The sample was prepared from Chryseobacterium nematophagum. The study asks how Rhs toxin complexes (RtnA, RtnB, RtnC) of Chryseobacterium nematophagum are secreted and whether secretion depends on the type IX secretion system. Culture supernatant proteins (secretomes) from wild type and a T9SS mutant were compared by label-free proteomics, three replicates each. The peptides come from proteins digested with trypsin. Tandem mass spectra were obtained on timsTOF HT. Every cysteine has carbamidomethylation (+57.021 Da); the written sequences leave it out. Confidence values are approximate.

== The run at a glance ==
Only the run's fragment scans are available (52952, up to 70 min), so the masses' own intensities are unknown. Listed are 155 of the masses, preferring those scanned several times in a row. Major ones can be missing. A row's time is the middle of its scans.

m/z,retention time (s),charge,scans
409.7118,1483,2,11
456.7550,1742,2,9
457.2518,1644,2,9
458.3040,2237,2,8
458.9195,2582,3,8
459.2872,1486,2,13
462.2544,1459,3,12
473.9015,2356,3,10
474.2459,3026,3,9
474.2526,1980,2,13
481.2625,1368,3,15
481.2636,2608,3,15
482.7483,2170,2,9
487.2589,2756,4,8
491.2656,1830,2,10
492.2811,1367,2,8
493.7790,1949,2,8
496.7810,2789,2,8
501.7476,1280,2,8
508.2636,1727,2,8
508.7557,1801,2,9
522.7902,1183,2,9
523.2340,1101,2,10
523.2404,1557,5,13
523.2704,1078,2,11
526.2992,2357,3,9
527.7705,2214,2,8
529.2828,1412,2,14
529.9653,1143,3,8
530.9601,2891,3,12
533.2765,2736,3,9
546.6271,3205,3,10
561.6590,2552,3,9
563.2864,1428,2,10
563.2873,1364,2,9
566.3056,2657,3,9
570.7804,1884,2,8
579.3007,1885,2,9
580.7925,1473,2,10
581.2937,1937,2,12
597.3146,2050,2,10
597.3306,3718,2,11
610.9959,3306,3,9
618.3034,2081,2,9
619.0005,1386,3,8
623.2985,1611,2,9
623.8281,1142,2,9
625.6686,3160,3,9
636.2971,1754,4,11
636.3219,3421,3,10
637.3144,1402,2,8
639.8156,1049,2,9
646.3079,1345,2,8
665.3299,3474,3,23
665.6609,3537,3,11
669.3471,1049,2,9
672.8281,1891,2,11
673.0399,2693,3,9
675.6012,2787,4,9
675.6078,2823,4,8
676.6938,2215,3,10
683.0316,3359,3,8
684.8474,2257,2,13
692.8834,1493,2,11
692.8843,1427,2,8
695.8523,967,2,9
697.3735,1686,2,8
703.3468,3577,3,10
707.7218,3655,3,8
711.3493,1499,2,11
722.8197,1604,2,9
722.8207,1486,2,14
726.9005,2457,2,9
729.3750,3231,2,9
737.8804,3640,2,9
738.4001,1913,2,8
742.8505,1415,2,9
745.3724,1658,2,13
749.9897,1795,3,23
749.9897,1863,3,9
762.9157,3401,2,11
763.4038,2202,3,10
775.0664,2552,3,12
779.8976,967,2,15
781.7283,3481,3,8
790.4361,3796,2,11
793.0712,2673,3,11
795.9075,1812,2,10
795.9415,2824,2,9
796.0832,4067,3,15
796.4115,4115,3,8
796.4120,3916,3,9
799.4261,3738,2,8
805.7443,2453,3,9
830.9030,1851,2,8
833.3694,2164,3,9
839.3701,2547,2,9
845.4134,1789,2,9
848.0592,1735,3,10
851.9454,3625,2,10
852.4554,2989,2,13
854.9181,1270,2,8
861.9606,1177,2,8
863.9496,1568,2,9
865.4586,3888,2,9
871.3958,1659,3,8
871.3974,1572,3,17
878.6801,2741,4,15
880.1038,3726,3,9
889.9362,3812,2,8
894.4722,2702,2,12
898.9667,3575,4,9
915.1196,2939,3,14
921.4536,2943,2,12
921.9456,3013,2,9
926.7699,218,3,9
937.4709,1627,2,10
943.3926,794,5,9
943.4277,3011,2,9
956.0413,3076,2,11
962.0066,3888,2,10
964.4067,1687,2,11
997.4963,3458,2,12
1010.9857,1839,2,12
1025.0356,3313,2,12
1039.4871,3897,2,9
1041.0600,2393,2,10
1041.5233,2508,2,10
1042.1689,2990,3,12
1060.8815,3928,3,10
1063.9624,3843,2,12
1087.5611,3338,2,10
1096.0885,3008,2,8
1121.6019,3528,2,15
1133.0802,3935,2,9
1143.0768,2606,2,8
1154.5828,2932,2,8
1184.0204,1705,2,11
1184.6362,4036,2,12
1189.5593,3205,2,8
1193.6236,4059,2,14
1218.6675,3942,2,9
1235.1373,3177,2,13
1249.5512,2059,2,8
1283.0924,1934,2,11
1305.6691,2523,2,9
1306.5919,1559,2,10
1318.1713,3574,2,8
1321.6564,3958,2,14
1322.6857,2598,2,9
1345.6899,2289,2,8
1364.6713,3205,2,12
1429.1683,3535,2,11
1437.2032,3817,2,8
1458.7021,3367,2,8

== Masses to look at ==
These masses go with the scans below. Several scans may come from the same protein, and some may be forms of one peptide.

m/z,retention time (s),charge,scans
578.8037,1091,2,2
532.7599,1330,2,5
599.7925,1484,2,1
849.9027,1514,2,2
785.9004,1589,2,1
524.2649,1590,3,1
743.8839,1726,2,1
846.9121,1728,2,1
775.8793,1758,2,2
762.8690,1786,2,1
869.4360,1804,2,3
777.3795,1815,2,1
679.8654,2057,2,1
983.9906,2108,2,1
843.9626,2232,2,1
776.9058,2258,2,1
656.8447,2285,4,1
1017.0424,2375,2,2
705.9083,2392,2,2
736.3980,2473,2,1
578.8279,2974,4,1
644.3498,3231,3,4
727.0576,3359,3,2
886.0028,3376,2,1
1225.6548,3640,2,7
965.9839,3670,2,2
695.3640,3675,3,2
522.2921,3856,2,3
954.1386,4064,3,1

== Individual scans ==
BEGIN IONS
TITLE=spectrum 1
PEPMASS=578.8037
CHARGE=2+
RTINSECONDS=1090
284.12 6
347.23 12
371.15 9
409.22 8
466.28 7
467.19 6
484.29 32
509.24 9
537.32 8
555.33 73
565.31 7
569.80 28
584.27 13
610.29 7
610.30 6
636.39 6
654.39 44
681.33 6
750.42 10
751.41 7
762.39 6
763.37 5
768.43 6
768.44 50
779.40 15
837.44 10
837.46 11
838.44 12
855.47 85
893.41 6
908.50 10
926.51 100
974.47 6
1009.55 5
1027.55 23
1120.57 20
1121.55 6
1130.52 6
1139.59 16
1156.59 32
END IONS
Fragment matches:
  347.23 y3
  484.29 y4
  555.33 y5
  654.39 y6
  768.44 y7
  855.47 y8
  926.51 y9
  1027.55 y10
  466.28 y4-H2O
  537.32 y5-H2O
  636.39 y6-H2O
  750.42 y7-H2O
  751.41 y7-NH3
  837.46 y8-H2O
  838.44 y8-NH3
  908.50 y9-H2O
  1009.55 y10-H2O
  284.12 b3-H2O
  371.15 b4-H2O
  584.27 b6-H2O
  893.41 b9-H2O
  569.80 p-H2O++
  1156.59 p
  409.22 int VAHT
Interpretation: ETASNVAHTVK
Probability correct: 99%
Close rivals: none in contention
Protein: YtxH domain-containing protein (D1631_10565, A0A3M7TJH8)

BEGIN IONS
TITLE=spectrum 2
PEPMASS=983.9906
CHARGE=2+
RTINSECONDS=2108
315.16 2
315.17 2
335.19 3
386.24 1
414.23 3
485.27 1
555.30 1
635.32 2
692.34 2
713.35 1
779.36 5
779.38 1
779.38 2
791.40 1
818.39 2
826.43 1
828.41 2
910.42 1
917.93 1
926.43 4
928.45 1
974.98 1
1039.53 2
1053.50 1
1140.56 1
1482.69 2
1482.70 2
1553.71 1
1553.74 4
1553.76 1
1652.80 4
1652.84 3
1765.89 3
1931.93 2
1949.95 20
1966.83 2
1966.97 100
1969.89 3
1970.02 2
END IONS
Fragment matches:
  335.19 y3
  635.32 y5
  692.34 y6
  779.36 y7
  926.43 y8
  1039.53 y9
  1140.56 y10
  1482.69 y13
  1553.74 y14
  1652.80 y15
  1765.89 y16
  315.16 b3
  414.23 b4
  485.27 b5
  713.35 b7
  928.45 b9
  818.39 y15-NH3++
  910.42 b9-H2O
  386.24 a4
  974.98 p-H2O++
  1966.97 p
Interpretation: NSLVANNNTLFSGHYTSK
Probability correct: 99%
Close rivals: none in contention
Protein: Porin (D1632_03610, A0A3M7LEU6)

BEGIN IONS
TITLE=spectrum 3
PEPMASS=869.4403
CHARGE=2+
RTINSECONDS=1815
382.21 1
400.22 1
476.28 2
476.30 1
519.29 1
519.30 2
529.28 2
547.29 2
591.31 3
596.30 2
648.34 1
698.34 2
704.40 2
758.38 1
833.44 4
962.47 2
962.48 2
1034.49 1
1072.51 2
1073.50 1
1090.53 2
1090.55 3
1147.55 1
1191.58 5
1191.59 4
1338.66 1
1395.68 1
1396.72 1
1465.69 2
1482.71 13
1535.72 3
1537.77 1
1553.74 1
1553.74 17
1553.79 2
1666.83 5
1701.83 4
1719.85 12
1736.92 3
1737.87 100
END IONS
Fragment matches:
  476.28 y4
  591.31 y5
  704.40 y6
  833.44 y7
  962.48 y8
  1090.53 y9
  1191.58 y10
  596.30 y10++
  1338.66 y11
  1395.68 y12
  698.34 y12++
  1482.71 y13
  1553.74 y14
  1666.83 y15
  400.22 b5
  547.29 b6
  648.34 b7
  1034.49 b10
  1147.55 b11
  1072.51 y9-H2O
  1073.50 y9-NH3
  1465.69 y13-NH3
  1535.72 y14-H2O
  382.21 b5-H2O
  529.28 b6-H2O
  758.38 b8-H2O
  1737.87 p
Interpretation: ALASGFTQEELDSNKK
Probability correct: 99%
Close rivals: none in contention
Protein: Insulinase family protein (D1632_17965, A0A3M7L9G8)

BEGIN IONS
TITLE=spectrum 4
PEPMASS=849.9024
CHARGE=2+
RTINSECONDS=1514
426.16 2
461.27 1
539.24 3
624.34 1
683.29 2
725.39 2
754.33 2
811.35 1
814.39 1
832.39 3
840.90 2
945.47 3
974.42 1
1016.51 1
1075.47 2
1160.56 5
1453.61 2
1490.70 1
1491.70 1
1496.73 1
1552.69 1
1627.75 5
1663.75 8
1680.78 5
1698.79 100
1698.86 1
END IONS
Fragment matches:
  1496.73 y13
  1552.69 b14
  840.90 p-H2O++
Interpretation: TTTQFDTNASEIDKK
Probability correct: 60%
Close rivals: SHAIQMDYEYKGEK - 15%; other - 25%
The evidence is split between these peptides.
Protein: Alpha-amlyase (D1632_09165, A0A3M7LFD4), if the peptide is right

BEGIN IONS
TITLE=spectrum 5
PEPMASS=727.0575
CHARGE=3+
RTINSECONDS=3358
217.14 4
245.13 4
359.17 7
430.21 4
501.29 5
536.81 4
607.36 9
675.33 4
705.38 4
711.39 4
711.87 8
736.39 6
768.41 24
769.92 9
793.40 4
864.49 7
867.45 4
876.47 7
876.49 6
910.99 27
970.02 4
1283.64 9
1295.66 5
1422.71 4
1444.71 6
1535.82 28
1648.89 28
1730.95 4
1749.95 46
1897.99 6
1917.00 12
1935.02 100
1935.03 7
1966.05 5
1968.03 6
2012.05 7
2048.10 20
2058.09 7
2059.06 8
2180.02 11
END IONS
Fragment matches:
  607.36 y5
  736.39 y6
  864.49 y7
  1422.71 y12
  711.87 y12++
  1535.82 y13
  768.41 y13++
  1648.89 y14
  1749.95 y15
  910.99 y16++
  1935.02 y17
  2048.10 y18
  245.13 b2
  359.17 b3
  430.21 b4
  1917.00 y17-H2O
  217.14 a2
Interpretation: MINATILQSDLDKEFSVVR
Probability correct: 99%
Close rivals: none in contention
Protein: Insulinase family protein (D1632_17965, A0A3M7L9G8)

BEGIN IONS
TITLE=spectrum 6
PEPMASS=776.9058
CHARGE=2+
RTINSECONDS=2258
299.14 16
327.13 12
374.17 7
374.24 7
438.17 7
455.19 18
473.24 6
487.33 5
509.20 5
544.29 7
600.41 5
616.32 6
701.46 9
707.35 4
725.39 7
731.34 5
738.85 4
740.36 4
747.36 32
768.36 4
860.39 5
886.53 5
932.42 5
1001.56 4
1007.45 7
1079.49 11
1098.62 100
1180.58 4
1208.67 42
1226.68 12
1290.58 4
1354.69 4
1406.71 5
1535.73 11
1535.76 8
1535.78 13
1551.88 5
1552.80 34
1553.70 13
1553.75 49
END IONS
Fragment matches:
  374.24 y4
  487.33 y5
  600.41 y6
  701.46 y7
  886.53 y9
  1001.56 y10
  1098.62 y11
  1226.68 y12
  327.13 b2
  455.19 b3
  1406.71 b13
  1208.67 y12-H2O
  438.17 b3-NH3
  299.14 a2
  1552.80 p
Interpretation: YYQPDNATLIVAGK
Probability correct: 99%
Close rivals: none in contention
Protein: Insulinase family protein (D1632_17965, A0A3M7L9G8)

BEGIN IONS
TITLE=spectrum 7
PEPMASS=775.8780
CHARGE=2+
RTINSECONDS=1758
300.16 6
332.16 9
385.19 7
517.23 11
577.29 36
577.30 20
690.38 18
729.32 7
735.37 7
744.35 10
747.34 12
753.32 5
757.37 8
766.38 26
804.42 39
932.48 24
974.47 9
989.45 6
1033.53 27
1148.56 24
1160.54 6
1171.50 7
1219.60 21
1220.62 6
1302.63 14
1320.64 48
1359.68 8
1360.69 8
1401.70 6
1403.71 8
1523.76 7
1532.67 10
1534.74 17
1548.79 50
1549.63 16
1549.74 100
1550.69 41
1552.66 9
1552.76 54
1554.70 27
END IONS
Fragment matches:
  577.29 y5
  690.38 y6
  804.42 y7
  932.48 y8
  1033.53 y9
  1148.56 y10
  1219.60 y11
  1320.64 y12
  332.16 b3
  747.34 b7
  974.47 b9
  1160.54 b11
  1302.63 y12-H2O
  1401.70 y13-H2O
  385.19 b4-H2O
  729.32 b7-H2O
Interpretation: MVTADTQNISVESR
Probability correct: 99%
Close rivals: none in contention
Protein: N-acetyltransferase family protein (D1631_10305, A0A3M7TLJ6)

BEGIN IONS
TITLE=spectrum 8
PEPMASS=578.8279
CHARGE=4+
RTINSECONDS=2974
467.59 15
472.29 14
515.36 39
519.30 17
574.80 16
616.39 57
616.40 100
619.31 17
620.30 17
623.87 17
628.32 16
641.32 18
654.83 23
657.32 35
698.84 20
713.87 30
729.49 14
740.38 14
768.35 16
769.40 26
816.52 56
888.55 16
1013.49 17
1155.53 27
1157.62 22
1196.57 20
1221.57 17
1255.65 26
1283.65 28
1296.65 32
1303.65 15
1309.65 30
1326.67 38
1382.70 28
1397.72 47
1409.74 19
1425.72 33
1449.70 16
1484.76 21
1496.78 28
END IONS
Fragment matches:
  515.36 y5
  616.40 y6
  729.49 y7
  816.52 y8
  472.29 y14+++
  657.32 b6
  1013.49 b9
  1255.65 b11
  628.32 b11++
  1326.67 b12
  1425.72 b13
  1496.78 b14
  619.31 b11-H2O++
  1309.65 b12-NH3
  654.83 b12-H2O++
  740.38 b14-NH3++
Interpretation: IGNEKDLQDKNAVASITAALLK
Probability correct: 90%
Close rivals: none in contention
Protein: Insulinase family protein (D1632_17965, A0A3M7L9G8)

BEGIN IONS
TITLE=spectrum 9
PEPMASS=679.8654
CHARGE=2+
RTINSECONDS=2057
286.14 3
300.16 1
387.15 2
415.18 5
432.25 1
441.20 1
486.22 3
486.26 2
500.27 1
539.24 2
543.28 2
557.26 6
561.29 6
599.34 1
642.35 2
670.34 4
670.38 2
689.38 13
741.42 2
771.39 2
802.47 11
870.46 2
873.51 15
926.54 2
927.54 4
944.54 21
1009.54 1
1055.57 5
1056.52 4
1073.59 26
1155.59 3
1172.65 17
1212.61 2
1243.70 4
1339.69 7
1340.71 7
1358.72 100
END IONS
Fragment matches:
  432.25 y4
  561.29 y5
  689.38 y6
  802.47 y7
  873.51 y8
  944.54 y9
  1073.59 y10
  1172.65 y11
  1243.70 y12
  286.14 b3
  415.18 b4
  486.22 b5
  557.26 b6
  670.34 b7
  1056.52 b10
  1155.59 b11
  1212.61 b12
  543.28 y5-H2O
  1055.57 y10-H2O
  539.24 b6-H2O
  642.35 a7
  1358.72 p
  300.16 int AVE
  486.26 int KEEV
  500.27 int IKEE
Interpretation: DAVEAAIKEEVGK
Probability correct: 99%
Close rivals: none in contention
Protein: Insulinase family protein (D1632_17965, A0A3M7L9G8)

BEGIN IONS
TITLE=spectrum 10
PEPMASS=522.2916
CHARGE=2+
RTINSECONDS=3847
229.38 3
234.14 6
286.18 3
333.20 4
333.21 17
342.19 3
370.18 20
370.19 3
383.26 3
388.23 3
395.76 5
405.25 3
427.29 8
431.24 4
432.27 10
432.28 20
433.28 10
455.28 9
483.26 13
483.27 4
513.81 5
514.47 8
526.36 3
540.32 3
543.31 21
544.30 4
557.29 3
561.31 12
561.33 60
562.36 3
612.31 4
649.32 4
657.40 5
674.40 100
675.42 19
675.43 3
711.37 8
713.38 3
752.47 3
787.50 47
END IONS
Fragment matches: no ion series assigned
Interpretation: unassigned

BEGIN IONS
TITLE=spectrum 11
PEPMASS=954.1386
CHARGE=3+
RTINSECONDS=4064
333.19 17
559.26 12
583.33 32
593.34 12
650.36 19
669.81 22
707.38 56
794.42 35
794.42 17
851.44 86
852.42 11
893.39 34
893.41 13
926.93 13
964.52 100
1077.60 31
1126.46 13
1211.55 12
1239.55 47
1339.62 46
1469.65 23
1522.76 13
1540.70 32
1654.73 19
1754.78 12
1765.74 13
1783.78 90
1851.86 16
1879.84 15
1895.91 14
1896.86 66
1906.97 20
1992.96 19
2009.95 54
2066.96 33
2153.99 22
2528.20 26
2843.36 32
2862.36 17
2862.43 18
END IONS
Fragment matches:
  333.19 y3
  593.34 y5
  650.36 y6
  707.38 y7
  794.42 y8
  851.44 y9
  964.52 y10
  1077.60 y11
  1522.76 y15
  1126.46 b10
  1239.55 b11
  669.81 b12++
  1469.65 b13
  1540.70 b14
  1654.73 b15
  1783.78 b16
  1896.86 b17
  2009.95 b18
  2066.96 b19
  2153.99 b20
  2528.20 b24
  1765.74 b16-H2O
  1879.84 b17-NH3
  1211.55 a11
  583.33 int PALVMA
Interpretation: MAQDHPDYPALVMANEILGSGGFLSAR
Probability correct: 99%
Close rivals: none in contention
Protein: Insulinase family protein (D1632_17965, A0A3M7L9G8)

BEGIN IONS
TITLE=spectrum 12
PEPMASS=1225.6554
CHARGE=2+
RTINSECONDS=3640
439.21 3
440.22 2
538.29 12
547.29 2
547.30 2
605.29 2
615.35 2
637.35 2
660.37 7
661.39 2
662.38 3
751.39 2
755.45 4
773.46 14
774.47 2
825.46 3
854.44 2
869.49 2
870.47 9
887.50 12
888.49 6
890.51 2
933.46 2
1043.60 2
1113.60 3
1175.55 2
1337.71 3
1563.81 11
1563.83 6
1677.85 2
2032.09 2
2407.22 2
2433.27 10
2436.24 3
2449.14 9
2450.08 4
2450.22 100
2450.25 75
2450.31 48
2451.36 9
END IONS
Fragment matches:
  439.21 y3
  538.29 y4
  637.35 y5
  751.39 y6
  1337.71 y11
  1563.81 y13
  1677.85 y14
  2032.09 y17
  547.29 b5
  660.37 b6
  773.46 b7
  887.50 b8
  1113.60 b10
  755.45 b7-H2O
  869.49 b8-H2O
  870.47 b8-NH3
  2450.31 p
Interpretation: VFTAQLLNPELPQFTNVVYEK
Probability correct: 99%
Close rivals: none in contention
Protein: Gliding motility protein (D1632_13405, A0A3M7LAW6)

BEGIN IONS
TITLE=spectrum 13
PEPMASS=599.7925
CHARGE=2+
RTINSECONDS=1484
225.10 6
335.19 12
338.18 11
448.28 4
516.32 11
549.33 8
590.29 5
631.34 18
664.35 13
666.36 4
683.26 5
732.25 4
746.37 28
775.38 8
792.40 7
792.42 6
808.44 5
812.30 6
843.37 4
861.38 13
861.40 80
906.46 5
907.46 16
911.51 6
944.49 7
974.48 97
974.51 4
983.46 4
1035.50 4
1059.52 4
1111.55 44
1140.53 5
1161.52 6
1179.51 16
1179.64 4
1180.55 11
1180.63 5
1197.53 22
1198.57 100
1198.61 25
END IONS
Fragment matches:
  516.32 y4
  631.34 y5
  746.37 y6
  861.40 y7
  974.48 y8
  1111.55 y9
  225.10 b2
  338.18 b3
  683.26 b6
  812.30 b7
  1198.57 p
Interpretation: SHIDDDEVLR
Probability correct: 99%
Close rivals: none in contention
Protein: Corrinoid adenosyltransferase (D1631_07140, A0A3M7TEJ1)

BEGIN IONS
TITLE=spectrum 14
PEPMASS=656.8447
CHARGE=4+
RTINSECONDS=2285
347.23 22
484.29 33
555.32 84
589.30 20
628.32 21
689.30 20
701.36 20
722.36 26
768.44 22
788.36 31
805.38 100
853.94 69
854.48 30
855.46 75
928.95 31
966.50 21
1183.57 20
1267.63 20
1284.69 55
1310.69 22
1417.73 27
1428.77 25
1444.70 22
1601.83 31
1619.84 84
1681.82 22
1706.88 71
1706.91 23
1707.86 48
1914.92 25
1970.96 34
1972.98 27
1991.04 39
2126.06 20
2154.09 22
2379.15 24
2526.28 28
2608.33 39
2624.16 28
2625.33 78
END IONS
Compared with scan 1, this peptide measures about 1467.76 Da heavier. Shared peaks include that scan's y3, y4, y5, y7 and y8.
Fragment matches:
  347.23 y3
  484.29 y4
  555.32 y5
  768.44 y7
  855.46 y8
  1284.69 y12
  1619.84 y15
  1706.88 y16
  853.94 y16++
  1991.04 y19
  2154.09 y20
  805.38 b7
  928.95 b17++
  1970.96 b18
  2379.15 b22
  1601.83 y15-H2O
  1972.98 y19-H2O
  788.36 b7-NH3
  1681.82 b15-NH3
Interpretation: VKDQYGNISSTFKETASNVAHTVK
Probability correct: 99%
Close rivals: none in contention
Protein: YtxH domain-containing protein (D1631_10565, A0A3M7TJH8)

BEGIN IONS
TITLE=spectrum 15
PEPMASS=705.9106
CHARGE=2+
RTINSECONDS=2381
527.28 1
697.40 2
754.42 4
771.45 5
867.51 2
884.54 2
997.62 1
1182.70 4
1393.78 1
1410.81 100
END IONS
Fragment matches:
  1182.70 y11
  697.40 p-NH3++
  1410.81 p
Interpretation: VEKAAKPSPQSLR
Probability correct: 45%
Close rivals: other - 55%
Protein: Gliding motility protein (D1632_13405, A0A3M7LAW6), if the peptide is right

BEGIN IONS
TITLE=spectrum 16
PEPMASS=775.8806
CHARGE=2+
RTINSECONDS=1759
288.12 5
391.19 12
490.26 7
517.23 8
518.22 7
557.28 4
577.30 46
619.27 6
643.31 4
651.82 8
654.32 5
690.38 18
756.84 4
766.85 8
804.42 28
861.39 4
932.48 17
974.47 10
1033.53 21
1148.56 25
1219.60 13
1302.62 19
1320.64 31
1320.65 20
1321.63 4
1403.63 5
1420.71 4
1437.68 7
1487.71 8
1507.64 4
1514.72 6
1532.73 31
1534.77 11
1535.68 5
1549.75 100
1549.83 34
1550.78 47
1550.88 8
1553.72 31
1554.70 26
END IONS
Same precursor as scan 7 and at about the same time. Recurring here: that scan's y5, y6, y7, y8, y9, y10, y11 and y12.
Fragment matches:
  391.19 y3
  490.26 y4
  577.30 y5
  690.38 y6
  804.42 y7
  932.48 y8
  1033.53 y9
  1148.56 y10
  1219.60 y11
  1320.64 y12
  518.22 b5
  619.27 b6
  861.39 b8
  974.47 b9
  1302.62 y12-H2O
  651.82 y12-H2O++
  288.12 int TAD
Interpretation: MVTADTQNISVESR
Probability correct: 99%
Close rivals: none in contention
Protein: N-acetyltransferase family protein (D1631_10305, A0A3M7TLJ6)

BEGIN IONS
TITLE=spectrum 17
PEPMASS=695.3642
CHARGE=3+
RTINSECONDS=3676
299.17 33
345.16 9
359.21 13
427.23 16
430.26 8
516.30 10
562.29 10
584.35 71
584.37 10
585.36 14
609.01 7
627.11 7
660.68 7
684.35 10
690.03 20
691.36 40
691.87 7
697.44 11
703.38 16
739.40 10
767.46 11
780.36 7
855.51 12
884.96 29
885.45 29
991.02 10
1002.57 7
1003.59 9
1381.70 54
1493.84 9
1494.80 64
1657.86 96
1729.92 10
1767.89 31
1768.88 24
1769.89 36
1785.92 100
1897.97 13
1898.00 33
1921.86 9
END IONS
Fragment matches:
  359.21 y3
  584.35 y5
  697.44 y6
  855.51 y8
  1002.57 y9
  1381.70 y12
  691.36 y12++
  1494.80 y13
  1657.86 y14
  1785.92 y15
  299.17 b3
  427.23 b4
  703.38 b6
  739.40 y13-NH3++
  1767.89 y15-H2O
  1768.88 y15-NH3
  884.96 y15-NH3++
  1769.89 y15-NH3 isotope
Interpretation: NALQYISEYFSAIPKPSR
Probability correct: 99%
Close rivals: none in contention
Protein: Insulinase family protein (D1632_17965, A0A3M7L9G8)

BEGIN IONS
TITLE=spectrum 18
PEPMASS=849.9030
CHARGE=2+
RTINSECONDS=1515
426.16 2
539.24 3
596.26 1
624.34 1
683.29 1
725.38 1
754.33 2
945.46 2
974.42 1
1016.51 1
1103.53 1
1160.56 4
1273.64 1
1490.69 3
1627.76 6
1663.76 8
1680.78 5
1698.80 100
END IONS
Fragment matches:
  1103.53 y10-NH3
Interpretation: TTTQFDTNASEIDKK
Probability correct: 60%
Close rivals: other - 40%
Protein: Alpha-amlyase (D1632_09165, A0A3M7LFD4), if the peptide is right

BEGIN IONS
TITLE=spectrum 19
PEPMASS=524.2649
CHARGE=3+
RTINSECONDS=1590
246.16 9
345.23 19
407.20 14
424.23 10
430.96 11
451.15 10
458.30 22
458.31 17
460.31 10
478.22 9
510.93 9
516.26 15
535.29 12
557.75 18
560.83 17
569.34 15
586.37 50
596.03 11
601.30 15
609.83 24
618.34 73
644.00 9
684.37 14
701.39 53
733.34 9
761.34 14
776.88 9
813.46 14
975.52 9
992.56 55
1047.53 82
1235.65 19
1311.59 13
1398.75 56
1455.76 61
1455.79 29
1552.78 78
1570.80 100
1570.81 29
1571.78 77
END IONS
Fragment matches:
  246.16 y2
  345.23 y3
  458.30 y4
  586.37 y5
  701.39 y6
  992.56 y8
  560.83 y9++
  1235.65 y10
  618.34 y10++
  1398.75 y11
  1455.76 y12
  451.15 b4
  569.34 y5-NH3
  684.37 y6-NH3
  975.52 y8-NH3
  609.83 y10-NH3++
  1570.80 p
  407.20 int YDK
  535.29 int DKYK
Interpretation: DGYDKYKDQIVAR
Probability correct: 99%
Close rivals: none in contention
Protein: YtxH domain-containing protein (D1631_10565, A0A3M7TJH8)

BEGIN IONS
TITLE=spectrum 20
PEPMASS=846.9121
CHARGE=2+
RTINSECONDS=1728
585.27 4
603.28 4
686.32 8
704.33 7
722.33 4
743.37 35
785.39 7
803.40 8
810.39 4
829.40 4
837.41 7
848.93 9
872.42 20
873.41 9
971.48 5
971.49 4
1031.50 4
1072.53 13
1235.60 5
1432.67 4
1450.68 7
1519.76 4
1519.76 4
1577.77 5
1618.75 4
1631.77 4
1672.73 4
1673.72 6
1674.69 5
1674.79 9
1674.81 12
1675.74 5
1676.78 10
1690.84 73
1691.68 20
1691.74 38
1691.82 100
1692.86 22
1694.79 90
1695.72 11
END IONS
Fragment matches:
  743.37 y7
  872.42 y8
  971.48 y9
  1072.53 y10
  1235.60 y11
  1450.68 y14
  722.33 b7
  1432.67 y14-H2O
  603.28 b6-H2O
  704.33 b7-H2O
  803.40 b8-H2O
Interpretation: ELGGTYTVEPAQNGEK
Probability correct: 90%
Close rivals: none in contention
Protein: Insulinase family protein (D1632_17965, A0A3M7L9G8)

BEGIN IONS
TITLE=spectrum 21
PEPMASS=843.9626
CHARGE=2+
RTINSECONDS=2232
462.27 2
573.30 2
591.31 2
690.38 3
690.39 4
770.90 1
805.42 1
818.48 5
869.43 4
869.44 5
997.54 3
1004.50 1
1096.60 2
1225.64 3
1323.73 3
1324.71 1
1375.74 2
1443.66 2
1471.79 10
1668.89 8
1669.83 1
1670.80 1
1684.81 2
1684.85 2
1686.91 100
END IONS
Fragment matches:
  869.44 y7
  997.54 y8
  1096.60 y9
  1225.64 y10
  1324.71 y11
  1471.79 y12
  462.27 b4
  591.31 b5
  690.38 b6
  818.48 b7
  770.90 b13++
  573.30 b5-H2O
  1686.91 p
Interpretation: SKFVEVKPTFFETK
Probability correct: 99%
Close rivals: none in contention
Protein: Insulinase family protein (D1632_17965, A0A3M7L9G8)

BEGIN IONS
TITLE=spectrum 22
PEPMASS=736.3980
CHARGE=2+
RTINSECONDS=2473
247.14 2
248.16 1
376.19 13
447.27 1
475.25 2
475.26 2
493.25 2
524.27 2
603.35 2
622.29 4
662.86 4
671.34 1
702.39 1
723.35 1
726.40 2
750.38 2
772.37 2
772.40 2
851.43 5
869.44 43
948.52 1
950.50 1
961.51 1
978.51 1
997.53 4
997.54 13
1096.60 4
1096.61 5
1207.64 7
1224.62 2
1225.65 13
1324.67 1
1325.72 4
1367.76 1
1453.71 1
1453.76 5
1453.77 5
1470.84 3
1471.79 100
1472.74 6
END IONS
Against scan 21, the neutral mass is about 215.13 Da lighter. The peaks in common include that scan's y7, y8, y9 and y10. Moved by the same mass: scan 21's b4 to 247.14 (b2 here), b5 to 376.19 (b3 here), b6 to 475.25 (b4 here), b7 to 603.35 (b5 here).
Fragment matches:
  524.27 y4
  671.34 y5
  869.44 y7
  997.54 y8
  1096.61 y9
  1225.65 y10
  662.86 y11++
  247.14 b2
  376.19 b3
  475.25 b4
  603.35 b5
  948.52 b8
  1224.62 b10
  851.43 y7-H2O
  1207.64 y10-H2O
  447.27 a4
  1471.79 p
  493.25 int PTFF
  622.29 int PTFFE
Interpretation: FVEVKPTFFETK
Probability correct: 99%
Close rivals: none in contention
Protein: Insulinase family protein (D1632_17965, A0A3M7L9G8)

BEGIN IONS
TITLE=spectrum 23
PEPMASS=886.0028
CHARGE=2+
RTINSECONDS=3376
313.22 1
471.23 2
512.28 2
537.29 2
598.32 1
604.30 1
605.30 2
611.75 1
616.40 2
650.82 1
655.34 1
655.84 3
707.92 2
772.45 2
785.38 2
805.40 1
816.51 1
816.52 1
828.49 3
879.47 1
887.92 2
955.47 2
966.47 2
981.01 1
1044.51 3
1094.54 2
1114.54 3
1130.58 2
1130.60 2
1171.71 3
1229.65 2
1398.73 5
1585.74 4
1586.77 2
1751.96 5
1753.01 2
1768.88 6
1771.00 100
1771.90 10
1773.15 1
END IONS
Against scan 8, this peptide measures about 541.29 Da lighter. Shared peaks include scan 8's y6 and y8. Shifted by that mass: that scan's b12 to 785.38 (b7 here), b14 to 955.47 (b9 here).
Fragment matches:
  616.40 y6
  816.51 y8
  1171.71 y12
  707.92 y14++
  828.49 y16++
  785.38 b7
  955.47 b9
  1398.73 b14
  655.34 b13-H2O++
  655.84 b13-NH3++
  1771.00 p
Interpretation: DLQDKNAVASITAALLK
Probability correct: 90%
Close rivals: none in contention
Protein: Insulinase family protein (D1632_17965, A0A3M7L9G8)

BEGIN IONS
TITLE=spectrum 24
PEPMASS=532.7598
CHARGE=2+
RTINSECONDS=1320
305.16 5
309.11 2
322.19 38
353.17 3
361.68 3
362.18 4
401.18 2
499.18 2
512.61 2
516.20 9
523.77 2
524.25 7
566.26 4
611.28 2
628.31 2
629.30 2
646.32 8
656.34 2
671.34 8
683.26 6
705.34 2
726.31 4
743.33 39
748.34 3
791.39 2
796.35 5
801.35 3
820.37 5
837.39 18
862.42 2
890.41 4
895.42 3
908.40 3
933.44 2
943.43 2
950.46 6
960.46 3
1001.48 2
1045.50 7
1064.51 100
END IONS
Fragment matches: no ion series assigned
Interpretation: unidentified

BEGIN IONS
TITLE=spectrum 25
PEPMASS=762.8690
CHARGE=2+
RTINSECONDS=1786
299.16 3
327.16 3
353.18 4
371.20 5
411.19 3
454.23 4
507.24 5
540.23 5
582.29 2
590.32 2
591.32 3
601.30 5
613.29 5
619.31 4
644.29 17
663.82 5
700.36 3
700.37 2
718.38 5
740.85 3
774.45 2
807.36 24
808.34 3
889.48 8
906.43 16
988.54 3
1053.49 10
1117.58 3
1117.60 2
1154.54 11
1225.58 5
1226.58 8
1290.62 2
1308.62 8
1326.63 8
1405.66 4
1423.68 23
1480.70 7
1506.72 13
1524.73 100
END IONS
Fragment matches:
  507.24 y4
  644.29 y5
  807.36 y6
  906.43 y7
  1053.49 y8
  1154.54 y9
  1225.58 y10
  613.29 y10++
  1326.63 y11
  663.82 y11++
  1423.68 y12
  371.20 b4
  619.31 b6
  718.38 b7
  1308.62 y11-H2O
  1405.66 y12-H2O
  353.18 b4-H2O
  454.23 b5-H2O
  601.30 b6-H2O
  700.36 b7-H2O
  591.32 a6
  1524.73 p
Interpretation: TPTATFVYHNSMR
Probability correct: 99%
Close rivals: none in contention
Protein: Porin (D1632_03610, A0A3M7LEU6)

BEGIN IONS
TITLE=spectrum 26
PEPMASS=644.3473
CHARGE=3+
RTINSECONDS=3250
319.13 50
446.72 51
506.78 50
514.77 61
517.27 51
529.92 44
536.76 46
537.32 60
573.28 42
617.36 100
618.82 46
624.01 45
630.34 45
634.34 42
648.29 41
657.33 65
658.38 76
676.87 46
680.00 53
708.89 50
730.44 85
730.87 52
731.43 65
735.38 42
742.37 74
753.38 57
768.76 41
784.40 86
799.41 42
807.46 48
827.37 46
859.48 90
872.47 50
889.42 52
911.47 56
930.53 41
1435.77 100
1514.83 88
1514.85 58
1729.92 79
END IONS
Fragment matches:
  617.36 y5
  730.44 y6
  859.48 y7
  930.53 y8
  1514.85 y13
  807.46 y14++
  872.47 b8
Interpretation: TTDVVKDIEAELNDLKK
Probability correct: 90%
Close rivals: none in contention
Protein: YtxH domain-containing protein (D1631_10565, A0A3M7TJH8)

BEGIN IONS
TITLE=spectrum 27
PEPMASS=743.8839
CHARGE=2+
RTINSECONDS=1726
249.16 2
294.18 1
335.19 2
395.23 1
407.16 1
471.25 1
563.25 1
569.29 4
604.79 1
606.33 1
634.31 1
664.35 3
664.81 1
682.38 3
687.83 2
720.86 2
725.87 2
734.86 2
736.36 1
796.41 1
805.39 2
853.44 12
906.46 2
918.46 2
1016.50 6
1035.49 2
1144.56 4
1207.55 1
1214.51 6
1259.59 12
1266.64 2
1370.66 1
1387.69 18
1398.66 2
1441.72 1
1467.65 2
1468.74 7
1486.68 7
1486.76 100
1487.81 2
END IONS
Relative to scan 14, the neutral mass is about 1137.60 Da lighter. Recurring here: that scan's b7. Shifted by that mass: scan 14's y16 to 569.29 (y5 here), y19 to 853.44 (y8 here), y20 to 1016.50 (y9 here).
Fragment matches:
  294.18 y2
  395.23 y3
  569.29 y5
  682.38 y6
  796.41 y7
  853.44 y8
  1016.50 y9
  1144.56 y10
  1259.59 y11
  1387.69 y12
  471.25 b4
  634.31 b5
  805.39 b7
  918.46 b8
  1370.66 y12-NH3
  734.86 p-H2O++
  1486.76 p
  407.16 int DQY
Interpretation: VKDQYGNISSTFK
Probability correct: 99%
Close rivals: none in contention
Protein: YtxH domain-containing protein (D1631_10565, A0A3M7TJH8)

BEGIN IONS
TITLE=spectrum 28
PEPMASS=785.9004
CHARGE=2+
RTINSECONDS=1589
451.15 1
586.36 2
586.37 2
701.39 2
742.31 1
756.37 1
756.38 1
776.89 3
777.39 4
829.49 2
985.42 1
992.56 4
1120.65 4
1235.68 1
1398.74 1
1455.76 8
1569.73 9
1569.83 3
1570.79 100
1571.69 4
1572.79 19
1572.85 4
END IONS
The same neutral mass as scan 19, in a different charge state and at about the same time. Shared peaks include scan 19's b4, y5, y6, y8, y10, y11 and y12.
Fragment matches:
  586.37 y5
  701.39 y6
  829.49 y7
  992.56 y8
  1120.65 y9
  1235.68 y10
  1398.74 y11
  1455.76 y12
  451.15 b4
  742.31 b6
  776.89 p-H2O++
  777.39 p-NH3++
  1570.79 p
Interpretation: DGYDKYKDQIVAR
Probability correct: 99%
Close rivals: none in contention
Protein: YtxH domain-containing protein (D1631_10565, A0A3M7TJH8)

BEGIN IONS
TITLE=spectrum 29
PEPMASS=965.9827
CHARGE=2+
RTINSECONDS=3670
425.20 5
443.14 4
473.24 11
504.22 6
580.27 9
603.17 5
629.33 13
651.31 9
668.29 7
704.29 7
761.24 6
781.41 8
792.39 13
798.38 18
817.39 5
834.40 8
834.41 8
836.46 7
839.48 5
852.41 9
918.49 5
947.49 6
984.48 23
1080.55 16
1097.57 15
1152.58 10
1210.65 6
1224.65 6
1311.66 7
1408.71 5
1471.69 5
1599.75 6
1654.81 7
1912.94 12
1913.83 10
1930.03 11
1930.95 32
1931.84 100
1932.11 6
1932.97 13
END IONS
Fragment matches:
  580.27 y5
  651.31 y6
  798.38 y7
  984.48 y9
  1097.57 y10
  1210.65 y11
  1654.81 y15
  834.40 b7
  947.49 b8
  1408.71 b13
  1080.55 y10-NH3
  704.29 b6-NH3
  817.39 b7-NH3
  1930.95 p
Interpretation: YLSENNIISVFAGDFNK
Probability correct: 99%
Close rivals: none in contention
Protein: Insulinase family protein (D1632_17965, A0A3M7L9G8)

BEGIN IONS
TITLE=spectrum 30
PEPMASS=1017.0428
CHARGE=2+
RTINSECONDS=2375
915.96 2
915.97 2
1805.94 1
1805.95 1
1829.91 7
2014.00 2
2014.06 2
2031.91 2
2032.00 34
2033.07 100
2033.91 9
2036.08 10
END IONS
Fragment matches:
  1805.94 y17
  2033.07 p
Interpretation: NIITPDKENAVALGTSSFR
Probability correct: 60%
Close rivals: other - 40%
Protein: Insulinase family protein (D1632_17965, A0A3M7L9G8), if the peptide is right

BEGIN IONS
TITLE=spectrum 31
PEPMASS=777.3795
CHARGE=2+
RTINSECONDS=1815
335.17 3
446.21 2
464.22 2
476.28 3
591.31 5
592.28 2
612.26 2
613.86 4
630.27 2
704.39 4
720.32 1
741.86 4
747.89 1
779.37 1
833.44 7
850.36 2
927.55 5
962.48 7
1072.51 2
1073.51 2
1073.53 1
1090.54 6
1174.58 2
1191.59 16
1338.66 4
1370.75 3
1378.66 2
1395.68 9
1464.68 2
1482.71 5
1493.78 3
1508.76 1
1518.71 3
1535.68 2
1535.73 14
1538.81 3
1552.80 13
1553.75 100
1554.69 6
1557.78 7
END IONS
Compared with scan 3, this peptide measures about 184.12 Da lighter. The peaks in common include scan 3's y6, y7, y8, y9, y10, y11, y12 and y13. Moved by the same mass: that scan's b7 to 464.22 (b5 here), b10 to 850.36 (b8 here).
Fragment matches:
  476.28 y4
  591.31 y5
  704.39 y6
  833.44 y7
  962.48 y8
  1090.54 y9
  1191.59 y10
  1338.66 y11
  1395.68 y12
  1482.71 y13
  741.86 y13++
  464.22 b5
  592.28 b6
  850.36 b8
  1073.51 y9-NH3
  1378.66 y12-NH3
  1464.68 y13-H2O
  446.21 b5-H2O
  1553.75 p
Interpretation: ASGFTQEELDSNKK
Probability correct: 99%
Close rivals: none in contention
Protein: Insulinase family protein (D1632_17965, A0A3M7L9G8)

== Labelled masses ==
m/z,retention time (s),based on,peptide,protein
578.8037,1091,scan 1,ETASNVAHTVK,YtxH domain-containing protein (A0A3M7TJH8)
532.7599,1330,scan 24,unlabelled,-
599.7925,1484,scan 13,SHIDDDEVLR,Corrinoid adenosyltransferase (A0A3M7TEJ1)
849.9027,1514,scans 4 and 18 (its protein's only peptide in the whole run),TTTQFDTNASEIDKK (uncertain),"Alpha-amlyase (A0A3M7LFD4), if the peptide is right (rests on one peptide)"
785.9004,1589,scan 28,DGYDKYKDQIVAR,YtxH domain-containing protein (A0A3M7TJH8)
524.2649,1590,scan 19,DGYDKYKDQIVAR,YtxH domain-containing protein (A0A3M7TJH8)
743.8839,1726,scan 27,VKDQYGNISSTFK,YtxH domain-containing protein (A0A3M7TJH8)
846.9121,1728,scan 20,ELGGTYTVEPAQNGEK,Insulinase family protein (A0A3M7L9G8)
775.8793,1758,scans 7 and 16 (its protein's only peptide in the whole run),MVTADTQNISVESR,N-acetyltransferase family protein (A0A3M7TLJ6) (rests on one peptide)
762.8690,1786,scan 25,TPTATFVYHNSMR,Porin (A0A3M7LEU6)
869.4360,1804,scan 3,ALASGFTQEELDSNKK,Insulinase family protein (A0A3M7L9G8)
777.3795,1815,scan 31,ASGFTQEELDSNKK,Insulinase family protein (A0A3M7L9G8)
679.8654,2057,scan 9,DAVEAAIKEEVGK,Insulinase family protein (A0A3M7L9G8)
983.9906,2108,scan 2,NSLVANNNTLFSGHYTSK,Porin (A0A3M7LEU6)
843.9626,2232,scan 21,SKFVEVKPTFFETK,Insulinase family protein (A0A3M7L9G8)
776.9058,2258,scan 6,YYQPDNATLIVAGK,Insulinase family protein (A0A3M7L9G8)
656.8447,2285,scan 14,VKDQYGNISSTFKETASNVAHTVK,YtxH domain-containing protein (A0A3M7TJH8)
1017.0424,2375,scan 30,NIITPDKENAVALGTSSFR (uncertain),"Insulinase family protein (A0A3M7L9G8), if the peptide is right"
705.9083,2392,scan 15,VEKAAKPSPQSLR (only a guess),"Gliding motility protein (A0A3M7LAW6), if the peptide is right"
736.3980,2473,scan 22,FVEVKPTFFETK,Insulinase family protein (A0A3M7L9G8)
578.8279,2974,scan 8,IGNEKDLQDKNAVASITAALLK,Insulinase family protein (A0A3M7L9G8)
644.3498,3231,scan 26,TTDVVKDIEAELNDLKK,YtxH domain-containing protein (A0A3M7TJH8)
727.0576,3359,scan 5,MINATILQSDLDKEFSVVR,Insulinase family protein (A0A3M7L9G8)
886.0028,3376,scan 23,DLQDKNAVASITAALLK,Insulinase family protein (A0A3M7L9G8)
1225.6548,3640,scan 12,VFTAQLLNPELPQFTNVVYEK,Gliding motility protein (A0A3M7LAW6)
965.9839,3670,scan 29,YLSENNIISVFAGDFNK,Insulinase family protein (A0A3M7L9G8)
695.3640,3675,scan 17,NALQYISEYFSAIPKPSR,Insulinase family protein (A0A3M7L9G8)
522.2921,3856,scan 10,unlabelled,-
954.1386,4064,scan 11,MAQDHPDYPALVMANEILGSGGFLSAR,Insulinase family protein (A0A3M7L9G8)

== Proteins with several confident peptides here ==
- Scans 1, 14, 19, 26, 27 and 28: 5 peptides of YtxH domain-containing protein (D1631_10565, A0A3M7TJH8). These scans cover residues 63-116 of its 116 residues.
- Scans 2 and 25: 2 peptides of Porin (D1632_03610, A0A3M7LEU6). These scans cover residues 138-150 and 184-201 of its 645 residues.
- Scans 3, 5, 6, 8, 9, 11, 17, 20, 21, 22, 23, 29 and 31: 13 peptides of Insulinase family protein (D1632_17965, A0A3M7L9G8). These scans cover residues 141-159, 213-226, 231-264, 521-542, 705-718, 742-768, 810-838 and 893-909 of its 910 residues. Scan 30 may belong here too.